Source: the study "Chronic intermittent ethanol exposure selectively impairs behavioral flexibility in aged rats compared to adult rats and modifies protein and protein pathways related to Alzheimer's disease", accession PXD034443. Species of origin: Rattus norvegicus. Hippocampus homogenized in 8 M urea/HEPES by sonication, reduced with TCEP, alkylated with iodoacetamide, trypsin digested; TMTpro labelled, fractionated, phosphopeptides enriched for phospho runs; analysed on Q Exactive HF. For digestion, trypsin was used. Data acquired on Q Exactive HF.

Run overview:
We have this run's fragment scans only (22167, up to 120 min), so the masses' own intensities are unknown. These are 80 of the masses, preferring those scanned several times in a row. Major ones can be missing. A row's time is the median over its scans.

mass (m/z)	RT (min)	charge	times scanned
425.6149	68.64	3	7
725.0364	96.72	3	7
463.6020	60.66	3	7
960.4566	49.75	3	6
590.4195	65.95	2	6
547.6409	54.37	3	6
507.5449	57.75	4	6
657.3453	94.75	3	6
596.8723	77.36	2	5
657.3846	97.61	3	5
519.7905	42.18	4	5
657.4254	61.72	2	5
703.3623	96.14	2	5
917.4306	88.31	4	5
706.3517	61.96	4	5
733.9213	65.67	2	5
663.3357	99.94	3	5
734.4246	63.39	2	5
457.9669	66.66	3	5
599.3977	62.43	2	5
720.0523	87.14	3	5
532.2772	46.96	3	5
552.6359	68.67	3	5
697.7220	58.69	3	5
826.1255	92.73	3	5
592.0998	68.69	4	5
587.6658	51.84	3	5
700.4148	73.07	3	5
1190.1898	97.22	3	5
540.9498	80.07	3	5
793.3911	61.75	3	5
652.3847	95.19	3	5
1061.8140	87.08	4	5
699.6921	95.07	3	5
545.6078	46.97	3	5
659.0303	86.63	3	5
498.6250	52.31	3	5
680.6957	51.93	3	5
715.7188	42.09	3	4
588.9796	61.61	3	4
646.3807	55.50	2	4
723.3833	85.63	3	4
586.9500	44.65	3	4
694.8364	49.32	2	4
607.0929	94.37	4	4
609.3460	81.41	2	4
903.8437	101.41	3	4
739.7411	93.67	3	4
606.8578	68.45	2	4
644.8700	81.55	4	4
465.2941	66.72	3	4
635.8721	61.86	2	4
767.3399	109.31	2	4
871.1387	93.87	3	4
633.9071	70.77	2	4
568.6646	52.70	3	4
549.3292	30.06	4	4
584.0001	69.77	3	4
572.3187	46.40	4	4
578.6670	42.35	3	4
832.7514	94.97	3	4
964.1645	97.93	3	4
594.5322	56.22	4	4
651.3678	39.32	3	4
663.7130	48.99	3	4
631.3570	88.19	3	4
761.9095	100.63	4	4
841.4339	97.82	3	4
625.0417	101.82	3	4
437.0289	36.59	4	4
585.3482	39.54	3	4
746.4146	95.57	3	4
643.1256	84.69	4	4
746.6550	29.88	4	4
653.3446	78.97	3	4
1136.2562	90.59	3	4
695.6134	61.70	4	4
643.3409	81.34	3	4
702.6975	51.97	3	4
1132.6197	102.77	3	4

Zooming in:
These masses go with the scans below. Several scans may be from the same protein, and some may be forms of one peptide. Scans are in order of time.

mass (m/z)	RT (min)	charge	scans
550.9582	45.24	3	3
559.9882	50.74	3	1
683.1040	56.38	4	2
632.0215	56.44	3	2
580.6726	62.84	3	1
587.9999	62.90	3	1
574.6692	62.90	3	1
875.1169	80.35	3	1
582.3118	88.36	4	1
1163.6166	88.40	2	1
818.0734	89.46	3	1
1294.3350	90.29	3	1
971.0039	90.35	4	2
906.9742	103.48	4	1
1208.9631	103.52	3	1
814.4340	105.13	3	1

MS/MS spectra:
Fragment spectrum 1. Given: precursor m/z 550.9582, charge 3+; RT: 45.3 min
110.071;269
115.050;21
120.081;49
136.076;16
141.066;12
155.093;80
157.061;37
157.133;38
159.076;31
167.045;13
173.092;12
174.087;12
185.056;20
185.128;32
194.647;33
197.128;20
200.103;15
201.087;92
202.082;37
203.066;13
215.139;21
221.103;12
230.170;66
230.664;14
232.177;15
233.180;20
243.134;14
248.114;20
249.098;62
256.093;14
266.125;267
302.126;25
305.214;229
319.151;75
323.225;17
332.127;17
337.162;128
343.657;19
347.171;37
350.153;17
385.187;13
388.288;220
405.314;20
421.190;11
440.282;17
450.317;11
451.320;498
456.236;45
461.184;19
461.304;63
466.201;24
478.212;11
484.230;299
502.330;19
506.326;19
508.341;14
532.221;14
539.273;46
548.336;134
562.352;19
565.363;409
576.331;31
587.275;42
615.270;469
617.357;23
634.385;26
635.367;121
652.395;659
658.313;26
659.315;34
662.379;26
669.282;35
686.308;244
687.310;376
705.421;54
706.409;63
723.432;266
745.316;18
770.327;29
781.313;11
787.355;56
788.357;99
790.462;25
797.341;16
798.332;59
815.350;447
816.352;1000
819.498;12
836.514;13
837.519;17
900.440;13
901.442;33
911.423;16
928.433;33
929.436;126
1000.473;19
Fragment matches: 451.320 y1 +K[TMTpro], 565.363 y2 +N, 652.395 y3 +S, 723.432 y4 +A, 836.514 y5 +L, 266.125 b2 +HQ, 337.162 b3 +A, 484.230 b4 +F, 615.270 b5 +M, 686.308 b6 +A, 343.657 b6 2+, 815.350 b7 +E, 928.433 b8 +L, 548.336 y2-NH3, 634.385 y3-H2O, 635.367 y3-NH3, 705.421 y4-H2O, 706.409 y4-NH3, 248.114 b2-H2O, 249.098 b2-NH3, 319.151 b3-H2O, 669.282 b6-NH3, 797.341 b7-H2O, 456.236 a4, 587.275 a5, 658.313 a6, 787.355 a7, 900.440 a8, 141.066 AS-H2O internal, 157.133 LA-CO internal, 159.076 AS internal, 173.092 AE-CO internal, 174.087 SN-CO internal, 185.128 LA internal, 200.103 QA internal, 201.087 AE internal, 202.082 SN internal, 215.139 EL-CO internal, 243.134 EL internal, 332.127 MAE internal, 347.171 QAF internal, 350.153 AFM internal, 421.190 AFMA internal, 478.212 QAFM internal, 110.071 imm(H), 120.081 imm(F), 305.214 cleaved tag
Possible sequences: {"HQAFMAELASNK[TMTpro]": 0.99}
From: Spectrin beta chain (Sptbn1, A6JQC5)

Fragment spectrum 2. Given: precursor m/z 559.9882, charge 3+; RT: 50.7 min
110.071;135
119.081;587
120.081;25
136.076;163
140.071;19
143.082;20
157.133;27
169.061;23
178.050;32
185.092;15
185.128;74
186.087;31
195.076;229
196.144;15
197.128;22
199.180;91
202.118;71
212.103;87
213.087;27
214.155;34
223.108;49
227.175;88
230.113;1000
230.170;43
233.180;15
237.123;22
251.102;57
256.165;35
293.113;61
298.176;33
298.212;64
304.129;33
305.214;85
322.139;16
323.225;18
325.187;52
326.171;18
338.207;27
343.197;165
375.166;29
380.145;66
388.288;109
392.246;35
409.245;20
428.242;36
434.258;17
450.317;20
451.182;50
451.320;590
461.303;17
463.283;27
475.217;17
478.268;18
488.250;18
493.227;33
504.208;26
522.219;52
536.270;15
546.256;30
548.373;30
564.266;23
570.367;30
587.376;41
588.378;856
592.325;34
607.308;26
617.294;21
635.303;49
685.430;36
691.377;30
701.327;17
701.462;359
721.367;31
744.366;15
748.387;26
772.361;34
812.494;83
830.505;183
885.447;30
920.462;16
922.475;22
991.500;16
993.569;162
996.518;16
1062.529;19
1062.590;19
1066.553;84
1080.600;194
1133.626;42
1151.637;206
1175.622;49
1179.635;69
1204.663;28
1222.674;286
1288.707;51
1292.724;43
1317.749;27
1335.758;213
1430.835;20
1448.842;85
Fragment matches: 451.320 y1 +K[TMTpro], 588.378 y2 +H, 701.462 y3 +L, 830.505 y4 +E, 993.569 y5 +Y, 1080.600 y6 +S, 1151.637 y7 +A, 1222.674 y8 +A, 1335.758 y9 +L, 1448.842 y10 +I, 230.113 b2 +TQ, 343.197 b3 +I, 570.367 y2-H2O, 812.494 y4-H2O, 1062.590 y6-H2O, 1133.626 y7-H2O, 1204.663 y8-H2O, 1317.749 y9-H2O, 1430.835 y10-H2O, 212.103 b2-H2O, 213.087 b2-NH3, 325.187 b3-H2O, 326.171 b3-NH3, 202.118 a2, 143.082 AA internal, 157.133 LA-CO internal, 185.128 LA internal, 199.180 IL-CO internal, 223.108 SY-CO internal, 227.175 IL internal, 251.102 SY internal, 256.165 LAA internal, 293.113 YE internal, 298.212 ILA internal, 304.129 ASY-H2O internal, 322.139 ASY internal, 380.145 SYE internal, 451.182 ASYE internal, 493.227 SYEL internal, 110.071 imm(H), 136.076 imm(Y), 305.214 cleaved tag
Possible sequences: {"TQILAASYELHK[TMTpro]": 0.99}
From: Spectrin beta chain (Sptbn1, A6JQC5)

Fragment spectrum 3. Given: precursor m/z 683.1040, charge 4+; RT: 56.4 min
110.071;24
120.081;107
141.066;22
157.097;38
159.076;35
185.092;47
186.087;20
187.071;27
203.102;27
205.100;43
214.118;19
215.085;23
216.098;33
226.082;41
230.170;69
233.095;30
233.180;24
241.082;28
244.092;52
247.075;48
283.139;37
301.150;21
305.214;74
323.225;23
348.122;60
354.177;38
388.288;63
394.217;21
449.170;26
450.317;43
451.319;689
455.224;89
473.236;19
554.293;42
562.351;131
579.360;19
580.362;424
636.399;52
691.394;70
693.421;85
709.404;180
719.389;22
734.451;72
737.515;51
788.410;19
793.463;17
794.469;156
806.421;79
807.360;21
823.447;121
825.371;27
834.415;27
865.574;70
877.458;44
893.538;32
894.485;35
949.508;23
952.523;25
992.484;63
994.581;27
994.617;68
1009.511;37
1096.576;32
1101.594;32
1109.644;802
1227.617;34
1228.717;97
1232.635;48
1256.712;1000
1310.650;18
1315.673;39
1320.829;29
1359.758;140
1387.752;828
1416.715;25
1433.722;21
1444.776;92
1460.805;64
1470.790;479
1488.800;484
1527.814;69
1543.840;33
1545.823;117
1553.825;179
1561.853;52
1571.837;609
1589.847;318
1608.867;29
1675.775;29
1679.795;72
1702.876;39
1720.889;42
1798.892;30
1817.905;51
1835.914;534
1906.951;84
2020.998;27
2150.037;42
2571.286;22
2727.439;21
Fragment matches: 451.319 y1 +K[TMTpro], 580.362 y2 +E, 709.404 y3 +E, 823.447 y4 +N, 894.485 y5 +A, 1009.511 y6 +D, 737.515 b1 +[TMTpro]-K[TMTpro], 865.574 b2 +Q, 994.617 b3 +E, 1109.644 b4 +D, 1256.712 b5 +F, 1387.752 b6 +M, 1488.800 b7 +T, 1589.847 b8 +T, 1720.889 b9 +M, 1835.914 b10 +D, 1906.951 b11 +A, 2020.998 b12 +N, 2150.037 b13 +E, 562.351 y2-H2O, 691.394 y3-H2O, 806.421 y4-NH3, 877.458 y5-NH3, 992.484 y6-NH3, 1470.790 b7-H2O, 1571.837 b8-H2O, 1702.876 b9-H2O, 1817.905 b10-H2O, 1228.717 a5, 1359.758 a6, 1460.805 a7, 1561.853 a8, 159.076 DA-CO internal, 185.092 TT-H2O internal, 186.087 AN internal, 187.071 DA internal, 203.102 TT internal, 205.100 MT-CO internal, 215.085 MT-H2O internal, 216.098 NE-CO internal, 226.082 NE-H2O internal, 233.095 MT internal, 244.092 NE internal, 247.075 MD internal, 348.122 TMD internal, 449.170 TTMD internal, 120.081 imm(F), 305.214 cleaved tag
Possible sequences: {"[TMTpro]-K[TMTpro]QEDFMTTMDANEEK[TMTpro]": 0.99}
From: Spectrin beta chain (Sptbn1, A6JQC5)

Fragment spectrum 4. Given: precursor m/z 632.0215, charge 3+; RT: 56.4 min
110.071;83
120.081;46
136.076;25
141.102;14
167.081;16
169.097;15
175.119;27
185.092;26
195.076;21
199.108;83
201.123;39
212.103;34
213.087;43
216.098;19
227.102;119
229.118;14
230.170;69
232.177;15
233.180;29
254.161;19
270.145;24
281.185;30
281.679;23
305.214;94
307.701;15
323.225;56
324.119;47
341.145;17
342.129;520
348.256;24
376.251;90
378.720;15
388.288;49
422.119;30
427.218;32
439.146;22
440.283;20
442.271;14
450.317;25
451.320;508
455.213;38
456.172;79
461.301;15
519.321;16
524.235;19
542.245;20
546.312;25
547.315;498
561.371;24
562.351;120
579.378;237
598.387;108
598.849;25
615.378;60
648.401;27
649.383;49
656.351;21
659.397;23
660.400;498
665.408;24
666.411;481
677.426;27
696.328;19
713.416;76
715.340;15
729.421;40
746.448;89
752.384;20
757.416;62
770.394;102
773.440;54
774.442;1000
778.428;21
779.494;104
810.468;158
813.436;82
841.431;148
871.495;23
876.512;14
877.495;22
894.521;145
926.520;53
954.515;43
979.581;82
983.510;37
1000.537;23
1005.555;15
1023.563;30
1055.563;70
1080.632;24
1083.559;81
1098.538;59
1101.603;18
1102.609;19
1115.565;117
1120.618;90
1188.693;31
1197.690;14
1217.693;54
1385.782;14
Fragment matches: 451.320 y1 +K[TMTpro], 579.378 y2 +Q, 666.411 y3 +S, 779.494 y4 +L, 894.521 y5 +D, 1023.563 y6 +E, 1120.618 y7 +P, 376.251 b1 +[TMTpro]-A, 547.315 b3 +NG, 660.400 b4 +I, 774.442 b5 +N, 871.495 b6 +P, 1000.537 b7 +E, 1115.565 b8 +D, 561.371 y2-H2O, 562.351 y2-NH3, 281.679 y2-NH3 2+, 648.401 y3-H2O, 649.383 y3-NH3, 876.512 y5-H2O, 877.495 y5-NH3, 1005.555 y6-H2O, 1102.609 y7-H2O, 757.416 b5-NH3, 983.510 b7-NH3, 1098.538 b8-NH3, 348.256 a1, 519.321 a3, 746.448 a5, 199.108 PE-CO internal, 201.123 LS internal, 212.103 NP internal, 216.098 SQ internal, 227.102 PE internal, 229.118 DL internal, 324.119 PED-H2O internal, 341.145 NPE internal, 342.129 PED internal, 455.213 PEDL internal, 456.172 NPED internal, 542.245 PEDLS internal, 305.214 cleaved tag
Possible sequences: {"[TMTpro]-ANGINPEDLSQK[TMTpro]": 0.99}
From: Amyloid-beta A4 precursor protein-binding family A member 2 (Apba2, O35431) (or a close relative)

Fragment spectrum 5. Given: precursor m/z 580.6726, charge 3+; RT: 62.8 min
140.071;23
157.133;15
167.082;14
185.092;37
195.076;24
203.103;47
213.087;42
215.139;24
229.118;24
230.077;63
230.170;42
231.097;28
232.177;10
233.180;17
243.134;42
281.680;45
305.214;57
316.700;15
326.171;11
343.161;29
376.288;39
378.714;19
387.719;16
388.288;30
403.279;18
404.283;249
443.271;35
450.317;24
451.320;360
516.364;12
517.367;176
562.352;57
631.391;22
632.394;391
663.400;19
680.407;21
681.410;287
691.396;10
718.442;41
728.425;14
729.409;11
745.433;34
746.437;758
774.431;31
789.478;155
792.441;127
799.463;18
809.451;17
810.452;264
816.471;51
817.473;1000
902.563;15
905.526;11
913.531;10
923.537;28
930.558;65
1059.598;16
Fragment matches: 451.320 y1 +K[TMTpro], 681.410 y3 +TE, 810.452 y4 +E, 923.537 y5 +I, 404.283 b1 +[TMTpro]-V, 517.367 b2 +L, 632.394 b3 +D, 746.437 b4 +N, 817.473 b5 +A, 930.558 b6 +I, 1059.598 b7 +E, 562.352 y2-H2O, 281.680 y2-H2O 2+, 663.400 y3-H2O, 792.441 y4-H2O, 905.526 y5-H2O, 728.425 b4-H2O, 729.409 b4-NH3, 799.463 b5-H2O, 913.531 b6-NH3, 376.288 a1, 718.442 a4, 789.478 a5, 902.563 a6, 203.103 ET-CO internal, 213.087 ET-H2O internal, 215.139 IE-CO internal, 229.118 LD internal, 230.077 DN internal, 231.097 ET internal, 243.134 IE internal, 343.161 LDN internal, 305.214 cleaved tag
Possible sequences: {"[TMTpro]-VLDNAIETEK[TMTpro]": 0.99}
From: Spectrin beta chain (Sptbn1, A6JQC5)

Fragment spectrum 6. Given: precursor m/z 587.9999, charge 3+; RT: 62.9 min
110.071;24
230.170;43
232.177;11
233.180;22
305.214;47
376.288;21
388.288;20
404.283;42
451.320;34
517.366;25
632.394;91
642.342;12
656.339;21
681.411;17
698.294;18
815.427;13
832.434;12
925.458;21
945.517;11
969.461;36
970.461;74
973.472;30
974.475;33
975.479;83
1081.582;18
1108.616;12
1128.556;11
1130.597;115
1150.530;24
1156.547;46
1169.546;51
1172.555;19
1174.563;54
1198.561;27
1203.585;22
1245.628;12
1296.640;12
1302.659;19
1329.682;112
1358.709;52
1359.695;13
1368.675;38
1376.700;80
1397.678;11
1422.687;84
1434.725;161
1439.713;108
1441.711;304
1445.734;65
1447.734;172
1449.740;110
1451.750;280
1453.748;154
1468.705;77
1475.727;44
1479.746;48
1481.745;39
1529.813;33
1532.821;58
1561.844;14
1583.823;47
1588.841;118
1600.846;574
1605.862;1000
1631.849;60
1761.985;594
Fragment matches: 451.320 y1 +K[TMTpro], 681.411 y3 +TE, 832.434 y4 +E[Cation:Na], 945.517 y5 +I, 1130.597 y7 +NA, 1245.628 y8 +D, 1358.709 y9 +L, 404.283 b1 +[TMTpro]-V, 517.366 b2 +L, 632.394 b3 +D, 1081.582 b7, 376.288 a1, 1761.985 prec, 305.214 cleaved tag
Possible sequences: {"[TMTpro]-VLDNAIETEK[TMTpro] with a sodium ion in place of a proton (+21.982 Da) (unlocalised)": 0.40, "other": 0.60}
From: Spectrin beta chain (Sptbn1, A6JQC5), if the peptide is right

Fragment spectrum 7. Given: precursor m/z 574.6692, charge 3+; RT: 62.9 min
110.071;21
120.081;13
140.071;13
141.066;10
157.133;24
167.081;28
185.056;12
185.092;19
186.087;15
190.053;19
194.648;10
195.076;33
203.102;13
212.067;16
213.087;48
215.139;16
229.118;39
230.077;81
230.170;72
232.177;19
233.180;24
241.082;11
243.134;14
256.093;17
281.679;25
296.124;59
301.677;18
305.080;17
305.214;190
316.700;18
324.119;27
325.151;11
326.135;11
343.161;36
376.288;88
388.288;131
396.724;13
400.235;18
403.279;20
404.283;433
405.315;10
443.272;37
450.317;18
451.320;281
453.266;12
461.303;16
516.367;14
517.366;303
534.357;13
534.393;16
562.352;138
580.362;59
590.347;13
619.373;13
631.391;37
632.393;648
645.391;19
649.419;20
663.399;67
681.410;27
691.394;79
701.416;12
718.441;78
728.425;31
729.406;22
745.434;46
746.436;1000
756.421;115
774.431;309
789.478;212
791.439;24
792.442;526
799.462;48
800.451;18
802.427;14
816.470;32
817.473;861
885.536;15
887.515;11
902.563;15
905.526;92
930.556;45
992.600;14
Fragment matches: none
Possible sequences: no reliable match

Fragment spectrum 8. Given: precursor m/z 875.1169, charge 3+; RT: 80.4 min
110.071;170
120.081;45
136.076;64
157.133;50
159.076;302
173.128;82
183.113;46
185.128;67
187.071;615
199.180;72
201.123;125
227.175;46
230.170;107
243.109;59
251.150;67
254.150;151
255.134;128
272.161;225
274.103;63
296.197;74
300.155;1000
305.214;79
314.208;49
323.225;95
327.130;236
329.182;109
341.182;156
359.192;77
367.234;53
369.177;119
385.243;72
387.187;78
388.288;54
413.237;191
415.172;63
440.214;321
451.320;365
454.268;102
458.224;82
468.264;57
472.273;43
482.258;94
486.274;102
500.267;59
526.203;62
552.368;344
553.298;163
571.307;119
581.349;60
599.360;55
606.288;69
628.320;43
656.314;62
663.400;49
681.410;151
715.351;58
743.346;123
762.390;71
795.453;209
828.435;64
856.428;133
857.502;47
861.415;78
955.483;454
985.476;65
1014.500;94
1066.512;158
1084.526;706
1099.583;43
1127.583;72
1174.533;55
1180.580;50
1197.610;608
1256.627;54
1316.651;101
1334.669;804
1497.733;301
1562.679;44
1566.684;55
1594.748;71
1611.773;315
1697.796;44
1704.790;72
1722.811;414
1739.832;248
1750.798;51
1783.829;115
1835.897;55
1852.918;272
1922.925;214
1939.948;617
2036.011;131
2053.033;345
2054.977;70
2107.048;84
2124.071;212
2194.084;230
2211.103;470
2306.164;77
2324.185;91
Fragment matches: 451.320 y1 +K[TMTpro], 552.368 y2 +T, 681.410 y3 +E, 795.453 y4 +N, 955.483 y5 +C[Carbamidomethyl], 1084.526 y6 +E, 1197.610 y7 +L, 1334.669 y8 +H, 1497.733 y9 +Y, 1611.773 y10 +N, 1739.832 y11 +Q, 1852.918 y12 +I, 1939.948 y13 +S, 2053.033 y14 +L, 2124.071 y15 +A, 2211.103 y16 +S, 2324.185 y17 +L, 187.071 b2 +DA, 300.155 b3 +L, 413.237 b4 +L, 500.267 b5 +S, 571.307 b6 +A, 663.400 y3-H2O, 1066.512 y6-H2O, 1180.580 y7-NH3, 1316.651 y8-H2O, 1594.748 y10-NH3, 1722.811 y11-NH3, 861.415 y11-H2O 2+, 1835.897 y12-NH3, 1922.925 y13-NH3, 2036.011 y14-NH3, 2107.048 y15-NH3, 2194.084 y16-NH3, 2306.164 y17-H2O, 482.258 b5-H2O, 553.298 b6-H2O, 159.076 a2, 272.161 a3, 385.243 a4, 472.273 a5, 157.133 AL-CO internal, 173.128 LS-CO internal, 183.113 LS-H2O internal, 185.128 AL internal, 199.180 LL-CO internal, 201.123 LS internal, 227.175 LL internal, 243.109 QN internal, 251.150 HL internal, 296.197 LLS-H2O internal, 314.208 LLS internal, 329.182 SIQ internal, 359.192 SALS internal, 415.172 NYH internal, 110.071 imm(H), 136.076 imm(Y), 305.214 cleaved tag
Possible sequences: {"DALLSALSIQNYHLEC[Carbamidomethyl]NETK[TMTpro]": 0.99}
From: Spectrin beta chain (Sptbn1, A6JQC5)

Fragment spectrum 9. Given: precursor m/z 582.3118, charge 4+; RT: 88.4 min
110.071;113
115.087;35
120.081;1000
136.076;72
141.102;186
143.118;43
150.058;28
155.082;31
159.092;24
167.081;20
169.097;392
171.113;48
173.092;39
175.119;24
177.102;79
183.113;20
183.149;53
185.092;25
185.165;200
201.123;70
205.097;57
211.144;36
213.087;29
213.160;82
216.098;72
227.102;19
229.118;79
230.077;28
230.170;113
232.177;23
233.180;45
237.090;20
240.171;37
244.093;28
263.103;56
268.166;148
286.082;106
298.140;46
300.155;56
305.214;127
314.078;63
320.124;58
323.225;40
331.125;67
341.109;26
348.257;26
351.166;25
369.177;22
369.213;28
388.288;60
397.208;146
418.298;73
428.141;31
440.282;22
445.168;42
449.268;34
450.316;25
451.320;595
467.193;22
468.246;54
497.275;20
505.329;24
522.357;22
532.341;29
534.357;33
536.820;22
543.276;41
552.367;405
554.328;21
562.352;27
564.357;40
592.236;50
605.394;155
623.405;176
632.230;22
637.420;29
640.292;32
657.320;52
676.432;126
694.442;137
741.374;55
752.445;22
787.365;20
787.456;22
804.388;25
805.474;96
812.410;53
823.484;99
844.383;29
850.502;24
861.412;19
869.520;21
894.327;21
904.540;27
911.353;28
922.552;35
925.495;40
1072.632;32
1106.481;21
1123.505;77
Fragment matches: 451.320 y1 +K[TMTpro], 552.367 y2 +T, 623.405 y3 +A, 694.442 y4 +A, 823.484 y5 +E, 922.552 y6 +V, 213.160 b2 +LV, 543.276 b5 +SQD, 657.320 b6 +N, 804.388 b7 +F, 861.412 b8 +G, 1123.505 b10 +FD, 534.357 y2-H2O, 605.394 y3-H2O, 676.432 y4-H2O, 805.474 y5-H2O, 904.540 y6-H2O, 1072.632 y8-H2O, 536.820 y8-H2O 2+, 640.292 b6-NH3, 787.365 b7-NH3, 844.383 b8-NH3, 1106.481 b10-NH3, 185.165 a2, 141.102 PA-CO internal, 143.118 AV-CO internal, 155.082 AT-H2O internal, 169.097 PA internal, 171.113 AV internal, 173.092 AT internal, 177.102 FG-CO internal, 183.149 LP-CO internal, 201.123 DL-CO internal, 205.097 FG internal, 211.144 LP internal, 216.098 SQ internal, 229.118 DL internal, 230.077 DN internal, 244.093 QD internal, 263.103 FD internal, 268.166 PAV internal, 300.155 AVE internal, 320.124 GFD internal, 331.125 SQD internal, 397.208 DLPA internal, 445.168 SQDN internal, 467.193 FGFD internal, 468.246 PAVEA internal, 120.081 imm(F), 305.214 cleaved tag
Possible sequences: {"LVSQDNFGFDLPAVEAATK[TMTpro]": 0.99}
From: Spectrin beta chain (Sptbn1, A6JQC5)

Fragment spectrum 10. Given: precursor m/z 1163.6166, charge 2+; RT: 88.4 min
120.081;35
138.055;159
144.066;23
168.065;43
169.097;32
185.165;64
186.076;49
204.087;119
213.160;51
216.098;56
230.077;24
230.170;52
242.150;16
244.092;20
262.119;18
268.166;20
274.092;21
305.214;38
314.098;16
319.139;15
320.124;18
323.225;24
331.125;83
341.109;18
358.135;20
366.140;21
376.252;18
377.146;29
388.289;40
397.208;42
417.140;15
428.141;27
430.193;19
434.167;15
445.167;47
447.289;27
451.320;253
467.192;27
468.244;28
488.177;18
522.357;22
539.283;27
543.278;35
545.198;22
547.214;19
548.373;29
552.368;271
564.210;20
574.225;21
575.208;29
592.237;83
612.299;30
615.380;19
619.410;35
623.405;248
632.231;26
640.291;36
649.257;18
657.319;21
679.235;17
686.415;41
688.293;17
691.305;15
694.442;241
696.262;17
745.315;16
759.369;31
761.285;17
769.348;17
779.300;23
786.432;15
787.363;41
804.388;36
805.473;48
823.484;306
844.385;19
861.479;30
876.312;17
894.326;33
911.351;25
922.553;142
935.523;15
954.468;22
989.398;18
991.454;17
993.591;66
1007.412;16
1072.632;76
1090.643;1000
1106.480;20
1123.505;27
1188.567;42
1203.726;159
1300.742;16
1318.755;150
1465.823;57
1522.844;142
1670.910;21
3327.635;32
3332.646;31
Same neutral mass as scan 9, in a different charge state and at about the same time. Shared peaks include scan 9's b7, b10, y1, y2, y3, y4, y5 and y6.
Fragment matches: 451.320 y1 +K[TMTpro], 552.368 y2 +T, 623.405 y3 +A, 694.442 y4 +A, 823.484 y5 +E, 922.553 y6 +V, 993.591 y7 +A, 1090.643 y8 +P, 1203.726 y9 +L, 1318.755 y10 +D, 1465.823 y11 +F, 1522.844 y12 +G, 213.160 b2 +LV, 543.278 b5 +SQD, 657.319 b6 +N, 804.388 b7 +F, 1123.505 b10 +GFD, 805.473 y5-H2O, 1072.632 y8-H2O, 1300.742 y10-H2O, 640.291 b6-NH3, 787.363 b7-NH3, 844.385 b8-NH3, 991.454 b9-NH3, 1106.480 b10-NH3, 185.165 a2, 169.097 PA internal, 216.098 SQ internal, 230.077 DN internal, 244.092 QD internal, 262.119 NF internal, 268.166 PAV internal, 319.139 NFG internal, 320.124 GFD internal, 331.125 SQD internal, 358.135 QDN internal, 377.146 DNF internal, 397.208 DLPA internal, 430.193 VSQD internal, 434.167 DNFG internal, 445.167 SQDN internal, 467.192 FGFD internal, 468.244 PAVEA internal, 539.283 PAVEAA internal, 120.081 imm(F), 305.214 cleaved tag
Possible sequences: {"LVSQDNFGFDLPAVEAATK[TMTpro]": 0.98}
From: Spectrin beta chain (Sptbn1, A6JQC5)

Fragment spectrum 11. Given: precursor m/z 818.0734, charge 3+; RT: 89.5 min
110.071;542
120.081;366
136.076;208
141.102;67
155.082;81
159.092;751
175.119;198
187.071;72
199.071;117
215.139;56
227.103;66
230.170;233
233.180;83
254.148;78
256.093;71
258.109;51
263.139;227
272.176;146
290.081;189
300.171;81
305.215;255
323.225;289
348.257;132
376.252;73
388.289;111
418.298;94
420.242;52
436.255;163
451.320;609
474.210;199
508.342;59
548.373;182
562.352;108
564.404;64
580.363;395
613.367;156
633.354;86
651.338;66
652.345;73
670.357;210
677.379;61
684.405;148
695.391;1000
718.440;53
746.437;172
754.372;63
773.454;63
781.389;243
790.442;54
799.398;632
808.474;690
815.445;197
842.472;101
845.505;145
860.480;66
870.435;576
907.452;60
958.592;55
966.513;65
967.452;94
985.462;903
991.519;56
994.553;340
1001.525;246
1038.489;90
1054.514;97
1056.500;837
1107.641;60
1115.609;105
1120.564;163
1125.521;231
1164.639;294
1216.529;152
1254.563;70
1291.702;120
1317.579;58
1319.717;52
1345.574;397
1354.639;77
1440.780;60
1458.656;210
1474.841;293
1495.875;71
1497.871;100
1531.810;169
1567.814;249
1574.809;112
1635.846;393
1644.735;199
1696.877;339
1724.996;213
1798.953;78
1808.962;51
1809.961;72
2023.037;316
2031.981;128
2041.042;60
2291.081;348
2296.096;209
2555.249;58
Fragment matches: 451.320 y1 +K[TMTpro], 580.363 y2 +E, 695.391 y3 +D, 808.474 y4 +I, 994.553 y5 +W, 1107.641 y6 +L, 436.255 b1 +[TMTpro]-M, 670.357 b3 +FS, 799.398 b4 +E, 870.435 b5 +A, 985.462 b6 +D, 1056.500 b7 +A, 1216.529 b8 +C[Carbamidomethyl], 1345.574 b9 +E, 1458.656 b10 +L, 1644.735 b11 +W, 562.352 y2-H2O, 677.379 y3-H2O, 652.345 b3-H2O, 781.389 b4-H2O, 967.452 b6-H2O, 1038.489 b7-H2O, 1317.579 a9, 187.071 AD internal, 258.109 ADA internal, 272.176 LW-CO internal, 290.081 C[Carbamidomethyl]E internal, 300.171 LW internal, 120.081 imm(F), 159.092 imm(W), 305.215 cleaved tag
Possible sequences: {"[TMTpro]-MFSEADAC[Carbamidomethyl]ELWIDEK[TMTpro]": 0.99}
From: Spectrin beta chain (Sptbn1, A6JQC5)

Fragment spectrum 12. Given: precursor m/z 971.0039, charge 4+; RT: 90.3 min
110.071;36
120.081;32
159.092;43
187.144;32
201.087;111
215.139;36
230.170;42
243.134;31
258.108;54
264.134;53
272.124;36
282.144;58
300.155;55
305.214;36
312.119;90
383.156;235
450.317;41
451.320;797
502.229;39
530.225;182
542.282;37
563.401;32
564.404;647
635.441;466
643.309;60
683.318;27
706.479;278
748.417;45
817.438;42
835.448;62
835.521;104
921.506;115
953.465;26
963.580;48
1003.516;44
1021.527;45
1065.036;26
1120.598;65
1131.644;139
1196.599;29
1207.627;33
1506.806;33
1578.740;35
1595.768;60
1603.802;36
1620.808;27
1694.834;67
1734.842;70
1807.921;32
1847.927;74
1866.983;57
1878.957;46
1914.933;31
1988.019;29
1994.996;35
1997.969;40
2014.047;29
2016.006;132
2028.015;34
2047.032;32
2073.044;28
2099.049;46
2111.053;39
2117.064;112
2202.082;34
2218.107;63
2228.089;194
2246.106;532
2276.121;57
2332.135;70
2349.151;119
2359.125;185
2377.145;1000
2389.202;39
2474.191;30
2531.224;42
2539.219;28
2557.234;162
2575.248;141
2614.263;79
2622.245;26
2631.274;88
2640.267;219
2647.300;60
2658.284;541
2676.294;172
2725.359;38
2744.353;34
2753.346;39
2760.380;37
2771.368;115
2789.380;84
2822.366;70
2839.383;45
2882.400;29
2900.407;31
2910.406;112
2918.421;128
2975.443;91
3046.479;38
Fragment matches: 451.320 y1 +K[TMTpro], 564.404 y2 +I, 635.441 y3 +A, 706.479 y4 +A, 835.521 y5 +E, 963.580 y7 +GA, 1595.768 b11, 1694.834 b12 +V, 1807.921 b13 +L, 1878.957 b14 +A, 2016.006 b15 +H, 2117.064 b16 +T, 2246.106 b17 +E, 2377.145 b18 +M, 2474.191 b19 +P, 2575.248 b20 +T, 2676.294 b21 +T, 2789.380 b22 +L, 2918.421 b23 +E, 2975.443 b24 +G, 3046.479 b25 +A, 1578.740 b11-NH3, 2099.049 b16-H2O, 2228.089 b17-H2O, 2359.125 b18-H2O, 2557.234 b20-H2O, 2658.284 b21-H2O, 2771.368 b22-H2O, 2900.407 b23-H2O, 1988.019 a15, 2218.107 a17, 2349.151 a18, 187.144 TL-CO internal, 201.087 AE internal, 215.139 TL internal, 243.134 LE internal, 258.108 QE internal, 272.124 AEA internal, 282.144 PTT-H2O internal, 300.155 PTT internal, 542.282 PTTLE internal, 110.071 imm(H), 120.081 imm(F), 305.214 cleaved tag
Possible sequences: {"[TMTpro]-QAEAFLN[Ammonia-loss]NQEYVLAHTEMPTTLEGAEAAIK[TMTpro]": 0.20, "[TMTpro]-QAEAFLNN[Ammonia-loss]QEYVLAHTEMPTTLEGAEAAIK[TMTpro]": 0.20, "[TMTpro]-Q[Ammonia-loss]AEAFLNNQEYVLAHTEMPTTLEGAEAAIK[TMTpro]": 0.15, "[TMTpro]-QAEAFLNNQ[Ammonia-loss]EYVLAHTEMPTTLEGAEAAIK[TMTpro]": 0.15, "other": 0.30}
From: Spectrin beta chain (Sptbn1, A6JQC5), if the peptide is right

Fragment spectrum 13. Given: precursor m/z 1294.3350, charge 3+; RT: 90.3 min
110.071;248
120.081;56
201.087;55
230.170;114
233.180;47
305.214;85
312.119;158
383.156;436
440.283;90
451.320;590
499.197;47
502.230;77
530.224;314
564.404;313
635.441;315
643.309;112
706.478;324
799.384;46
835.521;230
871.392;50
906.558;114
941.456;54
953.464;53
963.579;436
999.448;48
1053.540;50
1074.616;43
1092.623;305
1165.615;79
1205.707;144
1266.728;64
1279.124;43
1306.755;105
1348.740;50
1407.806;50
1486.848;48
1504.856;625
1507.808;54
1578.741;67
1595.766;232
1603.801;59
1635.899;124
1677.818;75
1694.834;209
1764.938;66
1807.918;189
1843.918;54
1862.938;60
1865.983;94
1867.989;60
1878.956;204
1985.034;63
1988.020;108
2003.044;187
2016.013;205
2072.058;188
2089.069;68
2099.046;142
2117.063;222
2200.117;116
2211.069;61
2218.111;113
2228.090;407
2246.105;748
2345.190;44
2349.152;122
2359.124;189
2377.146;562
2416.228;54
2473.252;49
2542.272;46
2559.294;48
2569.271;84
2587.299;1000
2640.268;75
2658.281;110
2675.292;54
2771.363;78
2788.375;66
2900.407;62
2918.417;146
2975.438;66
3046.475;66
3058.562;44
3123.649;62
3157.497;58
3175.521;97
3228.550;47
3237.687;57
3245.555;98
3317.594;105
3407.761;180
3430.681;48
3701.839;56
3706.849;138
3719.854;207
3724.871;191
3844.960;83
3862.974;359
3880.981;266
Fragment matches: 451.320 y1 +K[TMTpro], 564.404 y2 +I, 635.441 y3 +A, 706.478 y4 +A, 835.521 y5 +E, 906.558 y6 +A, 963.579 y7 +G, 1092.623 y8 +E, 1205.707 y9 +L, 1306.755 y10 +T, 1407.806 y11 +T, 1504.856 y12 +P, 1635.899 y13 +M, 1764.938 y14 +E, 1865.983 y15 +T, 2003.044 y16 +H, 1595.766 b11, 1694.834 b12 +V, 1807.918 b13 +L, 1878.956 b14 +A, 2016.013 b15 +H, 2117.063 b16 +T, 2246.105 b17 +E, 2377.146 b18 +M, 2918.417 b23, 2975.438 b24 +G, 3046.475 b25 +A, 3175.521 b26 +E, 3317.594 b28 +AA, 3430.681 b29 +I, 1074.616 y8-H2O, 1486.848 y12-H2O, 1985.034 y16-H2O, 1578.741 b11-NH3, 1677.818 b12-NH3, 2099.046 b16-H2O, 2228.090 b17-H2O, 2359.124 b18-H2O, 1279.124 b20-H2O 2+, 2658.281 b21-H2O, 2771.363 b22-H2O, 2900.407 b23-H2O, 3157.497 b26-H2O, 3228.550 b27-H2O, 1988.020 a15, 2089.069 a16, 2218.111 a17, 2349.152 a18, 3880.981 prec, 201.087 AE internal, 499.197 HTEM internal, 110.071 imm(H), 120.081 imm(F), 305.214 cleaved tag
Possible sequences: {"[TMTpro]-QAEAFLN[Ammonia-loss]NQEYVLAHTEMPTTLEGAEAAIK[TMTpro]": 0.20, "[TMTpro]-QAEAFLNN[Ammonia-loss]QEYVLAHTEMPTTLEGAEAAIK[TMTpro]": 0.20, "[TMTpro]-Q[Ammonia-loss]AEAFLNNQEYVLAHTEMPTTLEGAEAAIK[TMTpro]": 0.15, "[TMTpro]-QAEAFLNNQ[Ammonia-loss]EYVLAHTEMPTTLEGAEAAIK[TMTpro]": 0.15, "other": 0.30}
From: Spectrin beta chain (Sptbn1, A6JQC5), if the peptide is right

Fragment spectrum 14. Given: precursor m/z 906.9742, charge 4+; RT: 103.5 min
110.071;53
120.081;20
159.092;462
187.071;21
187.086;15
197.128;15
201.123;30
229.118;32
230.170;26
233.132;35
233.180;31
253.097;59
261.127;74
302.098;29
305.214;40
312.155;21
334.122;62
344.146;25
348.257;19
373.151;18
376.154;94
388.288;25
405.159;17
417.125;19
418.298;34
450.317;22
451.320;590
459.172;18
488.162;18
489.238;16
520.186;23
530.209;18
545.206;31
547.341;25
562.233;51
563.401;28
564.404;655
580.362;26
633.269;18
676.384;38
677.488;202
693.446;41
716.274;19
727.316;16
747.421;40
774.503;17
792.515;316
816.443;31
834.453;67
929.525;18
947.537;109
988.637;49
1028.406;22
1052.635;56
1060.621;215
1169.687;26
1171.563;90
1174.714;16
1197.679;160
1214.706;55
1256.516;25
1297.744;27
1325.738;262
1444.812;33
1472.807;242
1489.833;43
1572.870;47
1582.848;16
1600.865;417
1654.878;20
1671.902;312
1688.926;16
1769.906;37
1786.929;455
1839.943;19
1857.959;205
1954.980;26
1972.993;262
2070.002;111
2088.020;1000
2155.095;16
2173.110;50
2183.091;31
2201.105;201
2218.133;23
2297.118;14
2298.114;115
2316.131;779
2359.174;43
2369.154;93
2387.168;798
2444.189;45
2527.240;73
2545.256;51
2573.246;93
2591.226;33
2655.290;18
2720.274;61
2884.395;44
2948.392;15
Fragment matches: 451.320 y1 +K[TMTpro], 564.404 y2 +L, 677.488 y3 +I, 792.515 y4 +D, 1052.635 y6 +M[Oxidation]L, 418.298 b1 +[TMTpro]-L, 547.341 b2 +E, 676.384 b3 +E, 747.421 b4 +A, 834.453 b5 +S, 947.537 b6 +L, 1060.621 b7 +L, 1197.679 b8 +H, 1325.738 b9 +Q, 1472.807 b10 +F, 1600.865 b11 +Q, 1671.902 b12 +A, 1786.929 b13 +D, 1857.959 b14 +A, 1972.993 b15 +D, 2088.020 b16 +D, 2201.105 b17 +I, 2316.131 b18 +D, 2387.168 b19 +A, 2573.246 b20 +W, 2720.274 b21 +M[Oxidation], 2948.392 b23 +LD, 774.503 y4-H2O, 988.637 y6-CH4SO, 1174.714 y7-CH4SO, 816.443 b5-H2O, 929.525 b6-H2O, 1582.848 b11-H2O, 1654.878 b12-NH3, 1769.906 b13-NH3, 1839.943 b14-H2O, 1954.980 b15-H2O, 2070.002 b16-H2O, 2183.091 b17-H2O, 2298.114 b18-H2O, 2369.154 b19-H2O, 2884.395 b23-CH4SO, 1169.687 a8, 1297.744 a9, 1444.812 a10, 1572.870 a11, 2173.110 a17, 2359.174 a19, 2545.256 a20, 187.071 AD internal, 201.123 SL internal, 229.118 DI internal, 233.132 M[Oxidation]L-CO internal, 261.127 M[Oxidation]L internal, 302.098 DAD internal, 334.122 WM[Oxidation] internal, 344.146 DDI internal, 373.151 DAW internal, 376.154 M[Oxidation]LD internal, 405.159 AWM[Oxidation] internal, 417.125 DADD internal, 459.172 DDID internal, 489.238 M[Oxidation]LDI internal, 520.186 DAWM[Oxidation] internal, 562.233 WM[Oxidation]LD internal, 110.071 imm(H), 120.081 imm(F), 159.092 imm(W), 305.214 cleaved tag
Possible sequences: {"[TMTpro]-LEEASLLHQFQADADDIDAWM[Oxidation]LDILK[TMTpro]": 0.99}
From: Spectrin beta chain (Sptbn1, A6JQC5)

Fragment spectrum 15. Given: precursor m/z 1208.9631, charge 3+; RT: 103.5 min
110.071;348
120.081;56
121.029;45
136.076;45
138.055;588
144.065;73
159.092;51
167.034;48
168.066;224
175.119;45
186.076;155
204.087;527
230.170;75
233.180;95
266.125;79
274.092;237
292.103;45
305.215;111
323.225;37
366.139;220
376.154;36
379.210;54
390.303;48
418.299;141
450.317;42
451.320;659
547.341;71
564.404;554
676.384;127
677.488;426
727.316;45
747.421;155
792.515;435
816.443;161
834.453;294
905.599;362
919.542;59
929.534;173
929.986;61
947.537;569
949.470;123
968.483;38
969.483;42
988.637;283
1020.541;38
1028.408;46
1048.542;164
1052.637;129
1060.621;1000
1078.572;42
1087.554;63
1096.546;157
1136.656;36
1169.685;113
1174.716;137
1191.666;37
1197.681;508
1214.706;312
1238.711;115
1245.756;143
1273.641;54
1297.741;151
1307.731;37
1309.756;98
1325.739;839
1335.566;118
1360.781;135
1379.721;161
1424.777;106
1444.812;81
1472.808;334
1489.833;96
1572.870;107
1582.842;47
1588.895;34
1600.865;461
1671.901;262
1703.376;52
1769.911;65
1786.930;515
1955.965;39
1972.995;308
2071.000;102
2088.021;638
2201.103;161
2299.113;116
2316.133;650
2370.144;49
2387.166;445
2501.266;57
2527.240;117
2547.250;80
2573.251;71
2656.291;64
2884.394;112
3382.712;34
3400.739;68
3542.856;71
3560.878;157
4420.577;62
Same neutral mass as scan 14, in a different charge state and at about the same time. Shared peaks include that scan's b18, b19, b20, y1, y2, y3, y4 and y6.
Fragment matches: 451.320 y1 +K[TMTpro], 564.404 y2 +L, 677.488 y3 +I, 792.515 y4 +D, 905.599 y5 +L, 1052.637 y6 +M[Oxidation], 1238.711 y7 +W, 1309.756 y8 +A, 1424.777 y9 +D, 418.299 b1 +[TMTpro]-L, 547.341 b2 +E, 676.384 b3 +E, 747.421 b4 +A, 834.453 b5 +S, 947.537 b6 +L, 1060.621 b7 +L, 1197.681 b8 +H, 1325.739 b9 +Q, 1472.808 b10 +F, 1600.865 b11 +Q, 1671.901 b12 +A, 1786.930 b13 +D, 1972.995 b15 +AD, 2088.021 b16 +D, 2201.103 b17 +I, 2316.133 b18 +D, 2387.166 b19 +A, 2573.251 b20 +W, 988.637 y6-CH4SO, 1174.716 y7-CH4SO, 1245.756 y8-CH4SO, 1360.781 y9-CH4SO, 1588.895 y11-CH4SO, 968.483 y14-H2O 2+, 2501.266 y19-CH4SO, 2547.250 y19-H2O, 816.443 b5-H2O, 929.534 b6-H2O, 1307.731 b9-H2O, 1582.842 b11-H2O, 1769.911 b13-NH3, 1955.965 b15-NH3, 2071.000 b16-NH3, 2299.113 b18-NH3, 2370.144 b19-NH3, 2656.291 b21-CH4SO, 2884.394 b23-CH4SO, 390.303 a1, 919.542 a6, 1169.685 a8, 1297.741 a9, 1444.812 a10, 1572.870 a11, 266.125 HQ internal, 376.154 M[Oxidation]LD internal, 379.210 LHQ internal, 110.071 imm(H), 120.081 imm(F), 159.092 imm(W), 305.215 cleaved tag
Possible sequences: {"[TMTpro]-LEEASLLHQFQADADDIDAWM[Oxidation]LDILK[TMTpro]": 0.99}
From: Spectrin beta chain (Sptbn1, A6JQC5)

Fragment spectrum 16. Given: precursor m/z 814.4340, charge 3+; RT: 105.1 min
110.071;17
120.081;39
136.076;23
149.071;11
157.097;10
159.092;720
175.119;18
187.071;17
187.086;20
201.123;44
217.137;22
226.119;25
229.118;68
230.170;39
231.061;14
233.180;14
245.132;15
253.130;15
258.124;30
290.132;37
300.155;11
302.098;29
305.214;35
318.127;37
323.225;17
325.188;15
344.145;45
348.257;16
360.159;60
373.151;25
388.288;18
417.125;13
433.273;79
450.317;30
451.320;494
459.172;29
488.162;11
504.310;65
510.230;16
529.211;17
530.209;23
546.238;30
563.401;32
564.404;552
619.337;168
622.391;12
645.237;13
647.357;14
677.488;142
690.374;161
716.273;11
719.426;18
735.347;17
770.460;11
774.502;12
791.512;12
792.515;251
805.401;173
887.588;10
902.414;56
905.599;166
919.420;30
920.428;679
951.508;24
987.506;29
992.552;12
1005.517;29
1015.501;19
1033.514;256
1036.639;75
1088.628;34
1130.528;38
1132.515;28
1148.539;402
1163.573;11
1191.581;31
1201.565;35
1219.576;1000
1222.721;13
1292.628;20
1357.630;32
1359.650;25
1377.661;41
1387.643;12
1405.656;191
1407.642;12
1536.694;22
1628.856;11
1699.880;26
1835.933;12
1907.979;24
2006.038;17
Compared with scan 15, this peptide measures about 1183.59 Da lighter. The peaks in common include scan 15's y1, y2, y3, y4 and y5.
Fragment matches: 451.320 y1 +K[TMTpro], 564.404 y2 +L, 677.488 y3 +I, 792.515 y4 +D, 905.599 y5 +L, 1036.639 y6 +M, 1222.721 y7 +W, 433.273 b1 +[TMTpro]-Q, 504.310 b2 +A, 619.337 b3 +D, 690.374 b4 +A, 805.401 b5 +D, 920.428 b6 +D, 1033.514 b7 +I, 1148.539 b8 +D, 1219.576 b9 +A, 1405.656 b10 +W, 1536.694 b11 +M, 774.502 y4-H2O, 887.588 y5-H2O, 902.414 b6-H2O, 1015.501 b7-H2O, 1130.528 b8-H2O, 1201.565 b9-H2O, 1387.643 b10-H2O, 1005.517 a7, 1191.581 a9, 1377.661 a10, 187.071 AD internal, 201.123 DI-CO internal, 217.137 ML-CO internal, 229.118 DI internal, 231.061 DD internal, 245.132 ML internal, 258.124 AW internal, 290.132 WM-CO internal, 300.155 IDA internal, 302.098 DAD internal, 318.127 WM internal, 344.145 DDI internal, 360.159 MLD internal, 373.151 DAW internal, 417.125 DADD internal, 459.172 DDID internal, 546.238 WMLD internal, 159.092 imm(W), 305.214 cleaved tag
Possible sequences: {"[TMTpro]-QADADDIDAWMLDILK[TMTpro]": 0.99}
From: Spectrin beta chain (Sptbn1, A6JQC5)

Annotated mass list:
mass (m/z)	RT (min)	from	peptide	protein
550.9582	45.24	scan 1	HQAFMAELASNK[TMTpro]	Sptbn1
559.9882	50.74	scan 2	TQILAASYELHK[TMTpro]	Sptbn1
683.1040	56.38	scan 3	[TMTpro]-K[TMTpro]QEDFMTTMDANEEK[TMTpro]	Sptbn1
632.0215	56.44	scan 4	[TMTpro]-ANGINPEDLSQK[TMTpro]	Apba2 (or a close relative)
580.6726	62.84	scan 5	[TMTpro]-VLDNAIETEK[TMTpro]	Sptbn1
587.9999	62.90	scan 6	[TMTpro]-VLDNAIETEK[TMTpro] + a sodium ion in place of a proton (+21.982 Da) (site open) (only a guess)	Sptbn1, if the peptide is right
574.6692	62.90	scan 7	unknown	-
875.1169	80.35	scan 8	DALLSALSIQNYHLEC[Carbamidomethyl]NETK[TMTpro]	Sptbn1
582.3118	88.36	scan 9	LVSQDNFGFDLPAVEAATK[TMTpro]	Sptbn1
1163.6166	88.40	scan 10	LVSQDNFGFDLPAVEAATK[TMTpro]	Sptbn1
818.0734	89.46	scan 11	[TMTpro]-MFSEADAC[Carbamidomethyl]ELWIDEK[TMTpro]	Sptbn1
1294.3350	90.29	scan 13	[TMTpro]-QAEAFLN[Ammonia-loss]NQEYVLAHTEMPTTLEGAEAAIK[TMTpro] (only a guess)	Sptbn1, if the peptide is right
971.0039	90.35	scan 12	[TMTpro]-QAEAFLN[Ammonia-loss]NQEYVLAHTEMPTTLEGAEAAIK[TMTpro] (only a guess)	Sptbn1, if the peptide is right
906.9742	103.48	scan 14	[TMTpro]-LEEASLLHQFQADADDIDAWM[Oxidation]LDILK[TMTpro]	Sptbn1
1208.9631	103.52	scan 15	[TMTpro]-LEEASLLHQFQADADDIDAWM[Oxidation]LDILK[TMTpro]	Sptbn1
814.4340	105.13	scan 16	[TMTpro]-QADADDIDAWMLDILK[TMTpro]	Sptbn1

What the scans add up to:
- Scans 1, 2, 3, 5, 8, 9, 10, 11, 14, 15 and 16: 9 peptides of Spectrin beta chain (Sptbn1, A6JQC5). These scans cover residues 293-302, 444-462, 740-765, 854-868, 949-968, 1210-1224, 1316-1327 and 1798-1809 of its 2363 residues. Scans 6, 12 and 13 may belong here too.